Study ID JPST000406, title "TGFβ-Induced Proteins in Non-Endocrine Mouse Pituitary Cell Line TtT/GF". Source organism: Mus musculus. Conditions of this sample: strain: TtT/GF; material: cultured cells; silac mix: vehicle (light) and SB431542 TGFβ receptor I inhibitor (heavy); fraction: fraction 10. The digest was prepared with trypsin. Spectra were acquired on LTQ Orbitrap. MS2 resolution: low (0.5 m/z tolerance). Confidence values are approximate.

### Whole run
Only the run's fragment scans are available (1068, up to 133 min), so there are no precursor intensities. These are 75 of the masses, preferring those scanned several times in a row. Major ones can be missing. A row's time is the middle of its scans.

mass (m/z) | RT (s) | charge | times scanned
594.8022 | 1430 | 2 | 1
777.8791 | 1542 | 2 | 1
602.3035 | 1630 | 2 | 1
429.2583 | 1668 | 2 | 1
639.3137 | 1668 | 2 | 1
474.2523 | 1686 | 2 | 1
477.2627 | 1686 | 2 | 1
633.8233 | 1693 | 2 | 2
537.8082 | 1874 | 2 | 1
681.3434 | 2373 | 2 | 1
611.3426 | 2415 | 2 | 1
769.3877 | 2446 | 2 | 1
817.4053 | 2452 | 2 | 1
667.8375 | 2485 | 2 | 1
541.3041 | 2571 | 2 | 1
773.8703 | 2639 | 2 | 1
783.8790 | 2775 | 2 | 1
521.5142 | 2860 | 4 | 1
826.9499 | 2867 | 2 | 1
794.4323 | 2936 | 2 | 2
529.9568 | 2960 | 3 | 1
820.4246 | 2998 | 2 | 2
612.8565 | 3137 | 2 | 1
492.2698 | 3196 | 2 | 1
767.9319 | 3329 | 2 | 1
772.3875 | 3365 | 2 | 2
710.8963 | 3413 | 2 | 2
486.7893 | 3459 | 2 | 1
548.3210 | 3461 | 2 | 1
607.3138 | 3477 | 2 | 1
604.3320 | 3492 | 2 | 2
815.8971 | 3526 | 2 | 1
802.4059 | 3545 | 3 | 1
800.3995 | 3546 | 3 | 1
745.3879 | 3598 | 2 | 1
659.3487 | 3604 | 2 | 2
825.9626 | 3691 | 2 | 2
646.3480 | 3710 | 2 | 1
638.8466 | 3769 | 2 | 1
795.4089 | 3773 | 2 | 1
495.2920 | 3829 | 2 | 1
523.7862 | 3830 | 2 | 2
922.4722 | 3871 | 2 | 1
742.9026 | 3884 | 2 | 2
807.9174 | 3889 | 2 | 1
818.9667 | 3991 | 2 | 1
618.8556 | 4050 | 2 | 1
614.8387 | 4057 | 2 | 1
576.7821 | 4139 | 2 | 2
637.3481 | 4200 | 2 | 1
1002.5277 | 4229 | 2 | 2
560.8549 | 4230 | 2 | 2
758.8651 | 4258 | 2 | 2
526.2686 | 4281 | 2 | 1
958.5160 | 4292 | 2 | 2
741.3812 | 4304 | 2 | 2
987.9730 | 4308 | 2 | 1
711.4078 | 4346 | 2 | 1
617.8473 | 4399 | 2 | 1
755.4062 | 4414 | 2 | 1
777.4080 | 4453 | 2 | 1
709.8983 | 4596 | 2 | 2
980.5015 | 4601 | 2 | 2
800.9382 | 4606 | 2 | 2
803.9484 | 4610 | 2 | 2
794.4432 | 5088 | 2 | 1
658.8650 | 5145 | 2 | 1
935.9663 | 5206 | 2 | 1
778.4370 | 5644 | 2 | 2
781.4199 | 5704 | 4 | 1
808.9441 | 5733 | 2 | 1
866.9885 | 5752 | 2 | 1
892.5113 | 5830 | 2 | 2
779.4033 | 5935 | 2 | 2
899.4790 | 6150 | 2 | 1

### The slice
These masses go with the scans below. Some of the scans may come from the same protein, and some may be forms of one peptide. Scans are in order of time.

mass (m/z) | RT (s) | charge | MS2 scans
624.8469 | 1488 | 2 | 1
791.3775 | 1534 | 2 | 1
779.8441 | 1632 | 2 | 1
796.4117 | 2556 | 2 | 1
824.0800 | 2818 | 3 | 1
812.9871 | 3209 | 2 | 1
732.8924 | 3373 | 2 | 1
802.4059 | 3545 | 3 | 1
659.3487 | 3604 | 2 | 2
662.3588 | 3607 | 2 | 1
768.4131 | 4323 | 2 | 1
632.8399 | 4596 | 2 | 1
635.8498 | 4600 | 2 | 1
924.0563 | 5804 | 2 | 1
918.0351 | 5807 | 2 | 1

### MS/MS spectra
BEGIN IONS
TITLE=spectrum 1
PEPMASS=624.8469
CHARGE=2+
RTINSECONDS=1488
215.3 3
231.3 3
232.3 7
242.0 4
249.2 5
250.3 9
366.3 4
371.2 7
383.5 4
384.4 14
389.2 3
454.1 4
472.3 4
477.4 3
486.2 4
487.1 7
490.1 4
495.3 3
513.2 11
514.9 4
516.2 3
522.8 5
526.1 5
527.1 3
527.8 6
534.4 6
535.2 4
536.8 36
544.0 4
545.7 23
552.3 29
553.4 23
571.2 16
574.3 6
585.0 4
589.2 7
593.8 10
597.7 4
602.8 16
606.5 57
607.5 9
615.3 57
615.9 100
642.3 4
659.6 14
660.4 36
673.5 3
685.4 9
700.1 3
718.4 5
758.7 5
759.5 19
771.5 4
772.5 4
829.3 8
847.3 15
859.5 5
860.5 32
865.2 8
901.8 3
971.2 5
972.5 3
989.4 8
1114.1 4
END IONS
Annotation:
242.0	b3-H2O+
250.3	y2+
366.3	y3-H2O+
384.4	y3+
389.2	b4+
472.3	b5-H2O+
490.1	b5+
513.2	y4+
536.8	y9-H2O++
545.7	y9++
571.2	b6-H2O+
589.2	b6+
615.9	precursor-H2O++
642.3	y5-H2O+
660.4	y5+
718.4	b7-H2O+
759.5	y6+
847.3	b8-H2O+
860.5	y7+
865.2	b8+
972.5	y8-NH3+
989.4	y8+
Plausible peptides:
#1 TGTETVFEK[+6.0201]PK[+6.0201] (0.99)

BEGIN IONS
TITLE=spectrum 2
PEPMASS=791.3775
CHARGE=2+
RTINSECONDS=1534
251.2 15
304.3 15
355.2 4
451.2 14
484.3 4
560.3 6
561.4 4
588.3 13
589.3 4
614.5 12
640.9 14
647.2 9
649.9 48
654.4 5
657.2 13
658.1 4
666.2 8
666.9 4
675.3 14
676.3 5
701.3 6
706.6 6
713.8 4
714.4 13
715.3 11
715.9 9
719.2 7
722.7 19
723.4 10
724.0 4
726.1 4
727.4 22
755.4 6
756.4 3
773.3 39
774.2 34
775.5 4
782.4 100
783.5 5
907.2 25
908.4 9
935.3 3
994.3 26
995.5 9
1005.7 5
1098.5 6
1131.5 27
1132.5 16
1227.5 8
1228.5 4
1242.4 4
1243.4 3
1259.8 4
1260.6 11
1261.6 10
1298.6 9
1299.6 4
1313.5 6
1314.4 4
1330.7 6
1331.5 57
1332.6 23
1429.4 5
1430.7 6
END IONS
Annotation:
251.2	b2+
304.3	b3-H2O+
355.2	y3+
451.2	b4+
484.3	y4+
560.3	a5+
588.3	b5+
589.3	b5+ iso1
614.5	b10++
647.2	y5+
649.9	b11++
657.2	b6-H2O+
658.1	b6-H2O+ iso1
666.2	y11++
675.3	b6+
676.3	b6+ iso1
722.7	y12++
755.4	b7-NH3+
756.4	b7-NH3+ iso1
782.4	precursor-H2O++
1098.5	b9+
1131.5	y9+
1132.5	y9+ iso1
1227.5	b10+
1228.5	b10+ iso1
1260.6	y10+
1261.6	y10+ iso1
1298.6	b11+
1299.6	b11+ iso1
1313.5	y11-H2O+
1314.4	y11-H2O+ iso1
1331.5	y11+
1332.6	y11+ iso1
Plausible peptides:
#1 HLAEHSPYYEAMK[+6.0201] (0.99)

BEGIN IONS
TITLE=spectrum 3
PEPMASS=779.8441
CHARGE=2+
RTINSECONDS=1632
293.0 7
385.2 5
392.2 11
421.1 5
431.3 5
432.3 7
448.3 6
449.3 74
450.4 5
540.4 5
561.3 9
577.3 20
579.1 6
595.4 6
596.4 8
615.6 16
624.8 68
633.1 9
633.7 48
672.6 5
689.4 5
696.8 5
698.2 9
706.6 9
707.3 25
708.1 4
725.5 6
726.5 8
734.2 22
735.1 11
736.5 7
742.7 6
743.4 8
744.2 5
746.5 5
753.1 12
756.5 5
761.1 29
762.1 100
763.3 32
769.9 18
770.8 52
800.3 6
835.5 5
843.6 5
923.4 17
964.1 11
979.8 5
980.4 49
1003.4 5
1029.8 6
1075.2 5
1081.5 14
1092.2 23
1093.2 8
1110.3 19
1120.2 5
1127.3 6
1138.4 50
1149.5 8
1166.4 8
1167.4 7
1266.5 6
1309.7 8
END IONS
Annotation:
293.0	b2+
392.2	y3+
421.1	b3+
431.3	y4-H2O+
432.3	y4-NH3+
449.3	y4+
450.4	y4+ iso1
577.3	y5+
624.8	y11-H2O++
633.7	y11++
698.2	y12++
763.3	y6+
770.8	precursor-H2O++
923.4	y7+
980.4	y8+
1081.5	y9+
1110.3	b9+
1138.4	y10+
1149.5	b10-H2O+
1167.4	b10+
1266.5	y11+
Plausible peptides:
#1 YEQGTGC[+57.0215]WQGPNR[+6.0201] (0.99)

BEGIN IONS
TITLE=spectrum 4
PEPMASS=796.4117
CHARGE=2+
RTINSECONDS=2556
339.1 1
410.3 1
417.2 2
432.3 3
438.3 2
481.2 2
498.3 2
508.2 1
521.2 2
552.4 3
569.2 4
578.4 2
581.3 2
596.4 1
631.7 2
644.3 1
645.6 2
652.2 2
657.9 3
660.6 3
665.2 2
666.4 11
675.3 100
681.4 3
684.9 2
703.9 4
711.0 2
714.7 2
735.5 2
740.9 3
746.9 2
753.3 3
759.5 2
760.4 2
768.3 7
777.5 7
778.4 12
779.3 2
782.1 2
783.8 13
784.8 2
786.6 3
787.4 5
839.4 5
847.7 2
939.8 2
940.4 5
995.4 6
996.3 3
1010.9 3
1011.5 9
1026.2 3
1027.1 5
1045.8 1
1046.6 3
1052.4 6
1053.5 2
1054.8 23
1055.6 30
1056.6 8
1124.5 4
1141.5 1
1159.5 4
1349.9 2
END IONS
Annotation:
552.4	y4+
581.3	b5+
666.4	y12-H2O++
675.3	y12++
681.4	y5+
753.3	b7+
768.3	y6+
787.4	precursor-H2O++
839.4	y7+
940.4	y8+
1011.5	y9+
1124.5	y10+
Plausible peptides:
#1 LEPQIATASEYAHR[+6.0201] (0.99)

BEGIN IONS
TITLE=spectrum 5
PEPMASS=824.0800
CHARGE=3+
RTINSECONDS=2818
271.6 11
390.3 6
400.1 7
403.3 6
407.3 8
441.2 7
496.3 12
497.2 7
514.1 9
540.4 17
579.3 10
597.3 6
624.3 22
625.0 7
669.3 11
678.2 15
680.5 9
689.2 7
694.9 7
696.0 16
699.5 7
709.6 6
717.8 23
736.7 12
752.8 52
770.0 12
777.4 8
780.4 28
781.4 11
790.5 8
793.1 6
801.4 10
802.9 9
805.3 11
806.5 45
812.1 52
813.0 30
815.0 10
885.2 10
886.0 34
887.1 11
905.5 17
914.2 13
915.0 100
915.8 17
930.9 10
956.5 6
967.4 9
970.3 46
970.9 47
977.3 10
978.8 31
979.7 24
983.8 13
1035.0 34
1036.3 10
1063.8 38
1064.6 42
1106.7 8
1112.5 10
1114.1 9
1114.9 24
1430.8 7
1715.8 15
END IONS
Annotation:
496.3	b6-H2O+ or y5-NH3+
514.1	b6+
624.3	b7-H2O+ or y6-H2O+
699.5	b8+
709.6	y14++
752.8	y15++
805.3	y25+++
915.0	y19++ or b20++
978.8	y20++
1063.8	y22++
1114.9	y23++
1715.8	b19+
Plausible peptides:
#1 GGQTGLQGPGLSVSGPQGHLESESGK[+6.0201] (0.90)

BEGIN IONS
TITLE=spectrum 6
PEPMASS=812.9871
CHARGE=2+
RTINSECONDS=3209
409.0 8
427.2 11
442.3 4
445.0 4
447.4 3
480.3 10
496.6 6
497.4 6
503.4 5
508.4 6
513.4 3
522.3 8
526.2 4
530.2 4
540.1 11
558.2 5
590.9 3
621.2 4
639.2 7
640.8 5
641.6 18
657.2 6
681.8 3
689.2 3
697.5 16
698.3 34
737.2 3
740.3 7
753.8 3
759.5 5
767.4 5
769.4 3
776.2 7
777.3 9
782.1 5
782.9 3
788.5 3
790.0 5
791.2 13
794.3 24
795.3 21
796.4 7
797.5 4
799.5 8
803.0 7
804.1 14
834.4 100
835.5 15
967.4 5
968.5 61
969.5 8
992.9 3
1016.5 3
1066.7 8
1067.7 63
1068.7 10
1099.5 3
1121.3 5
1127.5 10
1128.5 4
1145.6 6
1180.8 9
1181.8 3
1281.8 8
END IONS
Annotation:
427.2	b4-H2O+
480.3	y4+
540.1	b5-H2O+
558.2	b5+
590.9	y10++
641.6	y11++
698.3	y12++
804.1	precursor-H2O++
834.4	y7+
835.5	y7+ iso1
968.5	y8+
969.5	y8+ iso1
1067.7	y9+
1068.7	y9+ iso1
1145.6	b10+
1180.8	y10+
1181.8	y10+ iso1
1281.8	y11+
Plausible peptides:
#1 TEITIVK[+6.0201]PQESVLR[+6.0201] (0.99)

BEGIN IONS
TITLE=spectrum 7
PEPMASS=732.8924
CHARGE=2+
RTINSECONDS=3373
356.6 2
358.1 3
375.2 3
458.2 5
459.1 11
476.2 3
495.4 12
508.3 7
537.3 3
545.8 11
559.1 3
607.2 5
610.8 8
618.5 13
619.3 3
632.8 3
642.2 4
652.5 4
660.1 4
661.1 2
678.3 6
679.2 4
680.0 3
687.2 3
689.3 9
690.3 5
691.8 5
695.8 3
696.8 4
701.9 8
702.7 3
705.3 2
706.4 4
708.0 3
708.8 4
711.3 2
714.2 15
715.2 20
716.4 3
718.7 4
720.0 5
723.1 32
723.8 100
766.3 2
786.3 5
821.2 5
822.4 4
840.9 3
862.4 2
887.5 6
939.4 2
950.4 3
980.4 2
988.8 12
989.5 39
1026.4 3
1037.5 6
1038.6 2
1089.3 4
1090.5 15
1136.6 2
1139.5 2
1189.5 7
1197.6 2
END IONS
Annotation:
358.1	b3-NH3+
375.2	b3+
458.2	b4-H2O+
459.1	b4-NH3+
476.2	b4+
495.4	y10++
508.3	y5+
545.8	y11++
607.2	y6+
689.3	y7-NH3+
706.4	y7+
723.8	precursor-H2O++
939.4	b9-H2O+
989.5	y10+
1026.4	b10-H2O+
1090.5	y11+
1189.5	y12+
Plausible peptides:
#1 QFVTPADVVSGNPK[+6.0201] (0.99)

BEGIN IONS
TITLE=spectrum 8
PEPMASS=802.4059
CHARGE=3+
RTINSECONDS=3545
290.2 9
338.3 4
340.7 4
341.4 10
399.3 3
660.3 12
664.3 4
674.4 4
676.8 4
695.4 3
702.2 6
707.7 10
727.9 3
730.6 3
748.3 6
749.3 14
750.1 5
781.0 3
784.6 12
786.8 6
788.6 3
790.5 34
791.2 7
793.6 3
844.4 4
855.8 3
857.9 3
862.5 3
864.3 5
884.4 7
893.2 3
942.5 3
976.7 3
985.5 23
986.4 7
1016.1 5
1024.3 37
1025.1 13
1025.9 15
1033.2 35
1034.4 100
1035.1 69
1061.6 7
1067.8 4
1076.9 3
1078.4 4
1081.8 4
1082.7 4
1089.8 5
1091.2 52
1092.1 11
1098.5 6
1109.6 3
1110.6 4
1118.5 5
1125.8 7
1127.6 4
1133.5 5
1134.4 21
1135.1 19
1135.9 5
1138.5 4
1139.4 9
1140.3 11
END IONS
Annotation:
290.2	b6++
660.3	y6+
674.4	b7-H2O+
749.3	b8+
750.1	b8+ iso1
844.4	b9-H2O+
862.5	b9+
884.4	y8+
942.5	y18++
985.5	y9+
986.4	y9+ iso1
1025.9	y20-NH3++ or y20-H2O++
1033.2	b20++
1034.4	y20++
1078.4	b11+
1091.2	y21++
1098.5	y10+
1134.4	y22++
Plausible peptides:
#1 HSLPSGLGLSETQITSHGFDSTK[+6.0201] (0.99)

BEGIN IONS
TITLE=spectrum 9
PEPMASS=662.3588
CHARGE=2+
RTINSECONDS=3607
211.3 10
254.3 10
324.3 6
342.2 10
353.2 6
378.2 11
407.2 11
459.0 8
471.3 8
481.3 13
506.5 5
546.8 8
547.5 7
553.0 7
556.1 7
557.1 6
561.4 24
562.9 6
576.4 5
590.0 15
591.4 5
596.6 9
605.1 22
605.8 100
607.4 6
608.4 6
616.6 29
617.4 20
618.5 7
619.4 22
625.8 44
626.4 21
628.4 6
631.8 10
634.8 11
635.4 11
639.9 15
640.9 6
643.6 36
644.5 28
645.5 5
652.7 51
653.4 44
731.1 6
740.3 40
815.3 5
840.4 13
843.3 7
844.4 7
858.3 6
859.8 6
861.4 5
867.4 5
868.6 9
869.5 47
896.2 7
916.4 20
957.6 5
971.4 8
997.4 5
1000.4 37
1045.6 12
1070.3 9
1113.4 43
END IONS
Annotation:
211.3	b2+
254.3	y2+
324.3	b3+
353.2	y3+
481.3	y4+
605.8	y10++
653.4	precursor-H2O++
740.3	y6+
815.3	a7+
843.3	b7+
869.5	y7+
971.4	b8+
1000.4	y8+
1070.3	b9+
1113.4	y9+
Plausible peptides:
#1 LPLMEC[+57.0215]VQVTK[+6.0201] (0.99)

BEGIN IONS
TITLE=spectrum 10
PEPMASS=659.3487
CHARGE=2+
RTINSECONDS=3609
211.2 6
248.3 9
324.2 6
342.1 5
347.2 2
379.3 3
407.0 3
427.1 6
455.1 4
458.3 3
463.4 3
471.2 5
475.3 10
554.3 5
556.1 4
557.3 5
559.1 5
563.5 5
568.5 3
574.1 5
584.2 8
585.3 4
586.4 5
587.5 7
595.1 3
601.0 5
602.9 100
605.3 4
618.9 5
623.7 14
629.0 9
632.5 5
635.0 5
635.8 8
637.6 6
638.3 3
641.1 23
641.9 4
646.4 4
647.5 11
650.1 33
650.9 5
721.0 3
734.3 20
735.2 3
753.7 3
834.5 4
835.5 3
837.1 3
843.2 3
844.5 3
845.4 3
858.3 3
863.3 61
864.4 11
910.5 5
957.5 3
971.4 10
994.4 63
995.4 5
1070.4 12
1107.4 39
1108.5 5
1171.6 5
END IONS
Relative to scan 9, the neutral mass is about 6.02 Da lighter. Shared peaks include that scan's b2+, b3+, b7+, b8+ and b9+. Shifted by that mass: that scan's y2+ to 248.3, y3+ to 347.2, y4+ to 475.3, y6+ to 734.3, y7+ to 863.3.
Annotation:
211.2	b2+
248.3	y2+
324.2	b3+
347.2	y3+
427.1	a4+
455.1	b4+
458.3	y4-NH3+
475.3	y4+
557.3	y5-NH3+
574.1	y5+
584.2	b5+
585.3	b5+ iso1
602.9	y10++
650.1	precursor-H2O++
734.3	y6+
735.2	y6+ iso1
843.2	b7+
863.3	y7+
864.4	y7+ iso1
971.4	b8+
994.4	y8+
995.4	y8+ iso1
1070.4	b9+
1107.4	y9+
1108.5	y9+ iso1
1171.6	b10+
Plausible peptides:
#1 LPLMEC[+57.0215]VQVTK (0.99)

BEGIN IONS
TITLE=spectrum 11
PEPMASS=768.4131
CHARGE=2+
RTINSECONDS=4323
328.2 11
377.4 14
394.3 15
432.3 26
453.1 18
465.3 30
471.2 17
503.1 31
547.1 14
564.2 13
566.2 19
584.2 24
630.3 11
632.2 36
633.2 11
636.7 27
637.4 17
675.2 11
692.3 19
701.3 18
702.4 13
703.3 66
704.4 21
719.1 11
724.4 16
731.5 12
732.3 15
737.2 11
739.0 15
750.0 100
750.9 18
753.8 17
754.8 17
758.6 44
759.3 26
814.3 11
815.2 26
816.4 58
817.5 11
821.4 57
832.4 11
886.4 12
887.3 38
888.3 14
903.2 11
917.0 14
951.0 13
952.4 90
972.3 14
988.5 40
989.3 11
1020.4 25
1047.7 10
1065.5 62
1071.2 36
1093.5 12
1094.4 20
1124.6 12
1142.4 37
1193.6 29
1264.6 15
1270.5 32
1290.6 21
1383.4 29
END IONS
Annotation:
394.3	y3+
453.1	b5-H2O+
465.3	y4+
471.2	b5+
564.2	y5+
566.2	b6-H2O+
584.2	b6+
692.3	y6+
759.3	precursor-H2O++
821.4	y7+
952.4	y8+
972.3	b9+
1065.5	y9+
1142.4	b11+
1193.6	y10+
1264.6	y11+
1270.5	b12+
1383.4	b13+
Plausible peptides:
#1 SPSAQLMEQVAQLK[+6.0201] (0.99)

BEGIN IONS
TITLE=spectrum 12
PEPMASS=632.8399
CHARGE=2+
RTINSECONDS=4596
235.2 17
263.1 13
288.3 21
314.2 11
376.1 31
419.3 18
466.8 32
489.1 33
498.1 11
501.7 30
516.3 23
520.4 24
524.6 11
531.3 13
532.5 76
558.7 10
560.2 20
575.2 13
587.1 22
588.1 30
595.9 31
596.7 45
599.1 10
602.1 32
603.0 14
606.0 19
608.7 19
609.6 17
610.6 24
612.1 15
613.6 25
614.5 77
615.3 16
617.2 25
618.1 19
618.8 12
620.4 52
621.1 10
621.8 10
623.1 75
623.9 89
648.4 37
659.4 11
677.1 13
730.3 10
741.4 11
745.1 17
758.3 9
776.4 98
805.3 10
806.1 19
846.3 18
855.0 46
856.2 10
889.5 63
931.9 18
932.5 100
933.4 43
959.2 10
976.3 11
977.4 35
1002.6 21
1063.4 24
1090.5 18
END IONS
Annotation:
235.2	a2+
263.1	b2+
288.3	y2+
376.1	b3+
419.3	y3+
489.1	b4+
501.7	y8++
520.4	y4+
575.2	y9++
617.2	b5+
623.9	precursor-H2O++
648.4	y5+
758.3	y6-H2O+
776.4	y6+
846.3	b7+
889.5	y7+
977.4	b8+
1002.6	y8+
1090.5	b9+
Plausible peptides:
#1 DFLLQQTMLR (0.99)

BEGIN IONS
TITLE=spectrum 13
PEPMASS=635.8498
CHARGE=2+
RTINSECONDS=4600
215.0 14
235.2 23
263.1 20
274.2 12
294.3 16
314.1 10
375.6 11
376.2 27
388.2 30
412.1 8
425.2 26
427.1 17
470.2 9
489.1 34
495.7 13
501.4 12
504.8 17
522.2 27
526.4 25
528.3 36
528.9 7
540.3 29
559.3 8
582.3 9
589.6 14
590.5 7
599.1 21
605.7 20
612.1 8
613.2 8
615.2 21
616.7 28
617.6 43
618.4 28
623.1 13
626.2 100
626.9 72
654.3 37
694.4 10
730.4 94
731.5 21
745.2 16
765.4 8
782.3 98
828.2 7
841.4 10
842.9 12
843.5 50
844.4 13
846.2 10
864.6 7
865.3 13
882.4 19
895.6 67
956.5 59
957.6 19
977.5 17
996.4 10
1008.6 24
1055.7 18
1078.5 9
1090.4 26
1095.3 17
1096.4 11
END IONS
Against scan 12, this peptide measures about 6.02 Da heavier. The peaks in common include scan 12's b2+, b3+, b4+, b7+, b8+ and b9+. Shifted by that mass: that scan's y2+ to 294.3, y3+ to 425.2, y4+ to 526.4, y5+ to 654.3, y6+ to 782.3.
Annotation:
235.2	a2+
263.1	b2+
294.3	y2+
376.2	b3+
425.2	y3+
489.1	b4+
504.8	y8++
526.4	y4+
626.9	precursor-H2O++
654.3	y5+
745.2	b6+
765.4	y6-NH3+
782.3	y6+
828.2	b7-H2O+
846.2	b7+
895.6	y7+
977.5	b8+
1008.6	y8+
1090.4	b9+
Plausible peptides:
#1 DFLLQQTMLR[+6.0201] (0.99)

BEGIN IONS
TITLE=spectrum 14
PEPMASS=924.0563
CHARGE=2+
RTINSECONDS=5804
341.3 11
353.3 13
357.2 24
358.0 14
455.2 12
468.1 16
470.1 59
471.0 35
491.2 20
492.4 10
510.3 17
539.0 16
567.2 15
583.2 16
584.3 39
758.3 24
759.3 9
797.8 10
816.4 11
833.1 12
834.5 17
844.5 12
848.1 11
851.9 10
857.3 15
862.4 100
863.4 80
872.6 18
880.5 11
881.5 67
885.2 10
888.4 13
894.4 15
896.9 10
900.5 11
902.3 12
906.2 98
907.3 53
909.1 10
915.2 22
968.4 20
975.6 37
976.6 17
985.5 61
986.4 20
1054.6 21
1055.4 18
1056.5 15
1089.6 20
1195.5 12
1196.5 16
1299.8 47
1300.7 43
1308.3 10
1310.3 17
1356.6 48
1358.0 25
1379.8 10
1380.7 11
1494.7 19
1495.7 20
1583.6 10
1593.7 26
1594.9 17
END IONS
Annotation:
353.3	y3+
468.1	y4+
491.2	b5+
539.0	y5+
758.3	b8+
759.3	b8+ iso1
844.5	y8-H2O+ or a9+
848.1	b17++ or y17-H2O++
862.4	y8+
872.6	b9+
915.2	precursor-H2O++
968.4	b10-NH3+
975.6	y9+
976.6	y9+ iso1
985.5	b10+
986.4	b10+ iso1
1089.6	y10+
1195.5	b12+
1299.8	y12+
1300.7	y12+ iso1
1356.6	y13+
1379.8	b14+
1380.7	b14+ iso1
1494.7	b15+
1495.7	b15+ iso1
1583.6	y16+
1593.7	b16+
Plausible peptides:
#1 K[+6.0201]EGGLGPLNIPLLADVTK[+6.0201] (0.99)

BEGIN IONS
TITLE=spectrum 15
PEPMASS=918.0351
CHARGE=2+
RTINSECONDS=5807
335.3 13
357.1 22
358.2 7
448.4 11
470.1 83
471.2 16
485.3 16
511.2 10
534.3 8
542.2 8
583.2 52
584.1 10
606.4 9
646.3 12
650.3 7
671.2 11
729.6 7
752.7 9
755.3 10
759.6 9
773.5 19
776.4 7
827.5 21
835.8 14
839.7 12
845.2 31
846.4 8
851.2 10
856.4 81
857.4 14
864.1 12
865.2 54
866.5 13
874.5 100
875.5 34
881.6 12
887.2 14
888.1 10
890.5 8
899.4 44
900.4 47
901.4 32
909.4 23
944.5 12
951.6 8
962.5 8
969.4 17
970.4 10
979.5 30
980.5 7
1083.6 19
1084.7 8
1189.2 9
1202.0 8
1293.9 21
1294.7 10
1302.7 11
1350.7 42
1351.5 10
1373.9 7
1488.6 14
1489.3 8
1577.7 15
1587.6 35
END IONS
Annotation:
485.3	b5+ or y9++
542.2	b6+
646.3	y6+
759.6	y7+
845.2	b17++ or y17-H2O++
856.4	y8+
857.4	y8+ iso1
866.5	b9+
962.5	b10-NH3+
969.4	y9+
970.4	y9+ iso1
979.5	b10+
980.5	b10+ iso1
1083.6	y10+
1084.7	y10+ iso1
1293.9	y12+
1294.7	y12+ iso1
1302.7	b13+
1350.7	y13+
1373.9	b14+
1488.6	b15+
1577.7	y16+
1587.6	b16+
Plausible peptides:
#1 KEGGLGPLNIPLLADVTK (0.99)

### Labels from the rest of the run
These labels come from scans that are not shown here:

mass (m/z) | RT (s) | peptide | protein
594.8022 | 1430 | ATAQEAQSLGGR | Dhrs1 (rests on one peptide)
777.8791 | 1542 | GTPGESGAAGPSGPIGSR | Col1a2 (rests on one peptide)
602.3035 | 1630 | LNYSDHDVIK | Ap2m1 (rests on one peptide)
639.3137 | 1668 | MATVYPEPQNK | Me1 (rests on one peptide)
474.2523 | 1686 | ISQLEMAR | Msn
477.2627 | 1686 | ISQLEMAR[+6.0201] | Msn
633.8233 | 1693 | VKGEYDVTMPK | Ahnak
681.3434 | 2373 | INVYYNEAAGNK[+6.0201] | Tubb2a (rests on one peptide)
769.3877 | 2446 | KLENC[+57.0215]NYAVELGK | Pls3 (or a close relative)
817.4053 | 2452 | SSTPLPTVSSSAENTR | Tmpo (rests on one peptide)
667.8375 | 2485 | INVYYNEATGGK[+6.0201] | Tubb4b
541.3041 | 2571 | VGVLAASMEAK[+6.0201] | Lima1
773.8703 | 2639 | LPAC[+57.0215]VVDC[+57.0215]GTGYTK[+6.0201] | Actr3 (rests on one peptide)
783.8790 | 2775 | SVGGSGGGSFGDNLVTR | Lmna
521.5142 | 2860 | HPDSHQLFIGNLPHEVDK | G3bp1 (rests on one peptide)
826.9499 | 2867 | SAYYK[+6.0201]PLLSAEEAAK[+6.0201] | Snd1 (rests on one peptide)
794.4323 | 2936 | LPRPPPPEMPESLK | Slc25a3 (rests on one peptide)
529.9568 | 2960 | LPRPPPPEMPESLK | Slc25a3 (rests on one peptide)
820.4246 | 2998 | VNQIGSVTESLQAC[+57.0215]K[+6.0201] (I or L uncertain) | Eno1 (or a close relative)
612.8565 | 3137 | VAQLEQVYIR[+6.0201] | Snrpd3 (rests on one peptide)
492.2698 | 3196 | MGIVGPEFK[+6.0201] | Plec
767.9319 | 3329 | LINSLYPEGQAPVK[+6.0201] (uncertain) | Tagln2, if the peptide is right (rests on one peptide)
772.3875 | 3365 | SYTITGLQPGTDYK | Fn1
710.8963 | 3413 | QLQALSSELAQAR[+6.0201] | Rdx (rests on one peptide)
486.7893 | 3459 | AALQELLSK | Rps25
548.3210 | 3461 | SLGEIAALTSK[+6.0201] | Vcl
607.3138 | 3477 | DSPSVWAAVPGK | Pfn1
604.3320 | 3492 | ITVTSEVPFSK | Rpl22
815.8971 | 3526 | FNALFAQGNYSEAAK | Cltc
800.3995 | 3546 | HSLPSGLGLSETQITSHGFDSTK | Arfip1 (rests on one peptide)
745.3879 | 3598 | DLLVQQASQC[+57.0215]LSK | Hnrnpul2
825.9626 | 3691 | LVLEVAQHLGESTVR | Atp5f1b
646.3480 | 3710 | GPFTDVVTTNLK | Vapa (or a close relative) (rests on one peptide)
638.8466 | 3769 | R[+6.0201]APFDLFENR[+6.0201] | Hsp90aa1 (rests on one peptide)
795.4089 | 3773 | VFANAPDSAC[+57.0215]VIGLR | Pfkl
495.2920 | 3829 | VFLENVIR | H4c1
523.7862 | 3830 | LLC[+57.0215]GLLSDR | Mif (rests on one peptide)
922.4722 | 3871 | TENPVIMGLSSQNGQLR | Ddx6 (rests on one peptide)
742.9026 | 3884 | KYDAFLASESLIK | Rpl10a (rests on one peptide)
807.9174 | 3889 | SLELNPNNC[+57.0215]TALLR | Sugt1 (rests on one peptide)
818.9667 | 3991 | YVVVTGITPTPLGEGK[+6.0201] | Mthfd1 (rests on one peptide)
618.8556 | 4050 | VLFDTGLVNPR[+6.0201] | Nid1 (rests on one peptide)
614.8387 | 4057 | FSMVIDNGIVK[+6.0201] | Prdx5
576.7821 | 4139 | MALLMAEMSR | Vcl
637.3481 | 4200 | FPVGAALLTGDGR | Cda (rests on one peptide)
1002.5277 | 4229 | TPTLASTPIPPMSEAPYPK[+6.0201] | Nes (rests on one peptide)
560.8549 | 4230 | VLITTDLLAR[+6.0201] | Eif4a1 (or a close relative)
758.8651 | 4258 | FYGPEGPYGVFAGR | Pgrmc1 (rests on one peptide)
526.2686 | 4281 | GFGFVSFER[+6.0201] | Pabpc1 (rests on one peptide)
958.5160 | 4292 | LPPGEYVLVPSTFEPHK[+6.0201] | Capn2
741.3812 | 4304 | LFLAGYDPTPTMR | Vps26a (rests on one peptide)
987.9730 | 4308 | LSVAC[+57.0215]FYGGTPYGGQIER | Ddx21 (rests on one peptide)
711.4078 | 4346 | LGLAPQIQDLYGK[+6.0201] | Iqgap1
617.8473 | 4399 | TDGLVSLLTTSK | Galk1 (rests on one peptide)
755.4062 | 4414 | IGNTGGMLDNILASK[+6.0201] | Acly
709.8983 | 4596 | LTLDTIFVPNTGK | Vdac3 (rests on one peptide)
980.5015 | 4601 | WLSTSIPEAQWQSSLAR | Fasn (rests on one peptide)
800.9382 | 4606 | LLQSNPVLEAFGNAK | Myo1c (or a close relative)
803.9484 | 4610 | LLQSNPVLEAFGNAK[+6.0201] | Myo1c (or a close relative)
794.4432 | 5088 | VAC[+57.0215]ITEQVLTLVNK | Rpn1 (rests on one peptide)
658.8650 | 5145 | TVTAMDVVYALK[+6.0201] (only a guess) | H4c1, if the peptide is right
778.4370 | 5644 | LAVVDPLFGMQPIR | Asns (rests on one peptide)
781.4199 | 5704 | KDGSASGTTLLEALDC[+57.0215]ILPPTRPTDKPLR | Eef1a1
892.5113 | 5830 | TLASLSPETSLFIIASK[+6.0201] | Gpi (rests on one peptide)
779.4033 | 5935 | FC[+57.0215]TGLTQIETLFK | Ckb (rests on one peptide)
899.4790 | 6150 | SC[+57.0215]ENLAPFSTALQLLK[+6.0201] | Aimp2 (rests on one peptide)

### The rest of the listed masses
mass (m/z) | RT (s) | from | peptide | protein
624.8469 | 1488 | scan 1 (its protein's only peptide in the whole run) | TGTETVFEK[+6.0201]PK[+6.0201] | Mustn1 (rests on one peptide)
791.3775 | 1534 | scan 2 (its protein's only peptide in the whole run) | HLAEHSPYYEAMK[+6.0201] | Trap1 (rests on one peptide)
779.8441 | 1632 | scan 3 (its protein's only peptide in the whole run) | YEQGTGC[+57.0215]WQGPNR[+6.0201] | Prkcsh (rests on one peptide)
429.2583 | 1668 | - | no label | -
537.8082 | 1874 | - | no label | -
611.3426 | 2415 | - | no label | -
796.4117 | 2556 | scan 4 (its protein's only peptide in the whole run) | LEPQIATASEYAHR[+6.0201] | Plin3 (rests on one peptide)
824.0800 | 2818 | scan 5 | GGQTGLQGPGLSVSGPQGHLESESGK[+6.0201] | Ahnak
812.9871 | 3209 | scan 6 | TEITIVK[+6.0201]PQESVLR[+6.0201] | Septin9
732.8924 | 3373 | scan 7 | QFVTPADVVSGNPK[+6.0201] | Pls3 (or a close relative)
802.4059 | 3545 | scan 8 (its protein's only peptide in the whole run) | HSLPSGLGLSETQITSHGFDSTK[+6.0201] | Arfip1 (rests on one peptide)
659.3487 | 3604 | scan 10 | LPLMEC[+57.0215]VQVTK | Pfkl (or a close relative)
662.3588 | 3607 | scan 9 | LPLMEC[+57.0215]VQVTK[+6.0201] | Pfkl (or a close relative)
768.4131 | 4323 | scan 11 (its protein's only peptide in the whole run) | SPSAQLMEQVAQLK[+6.0201] | Dctn1 (rests on one peptide)
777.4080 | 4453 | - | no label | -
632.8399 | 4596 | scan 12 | DFLLQQTMLR | Glo1
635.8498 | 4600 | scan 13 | DFLLQQTMLR[+6.0201] | Glo1
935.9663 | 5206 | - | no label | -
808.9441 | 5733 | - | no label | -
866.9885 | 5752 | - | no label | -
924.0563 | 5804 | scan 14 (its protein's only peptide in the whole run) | K[+6.0201]EGGLGPLNIPLLADVTK[+6.0201] | Prdx2 (rests on one peptide)
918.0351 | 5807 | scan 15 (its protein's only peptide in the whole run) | KEGGLGPLNIPLLADVTK | Prdx2 (rests on one peptide)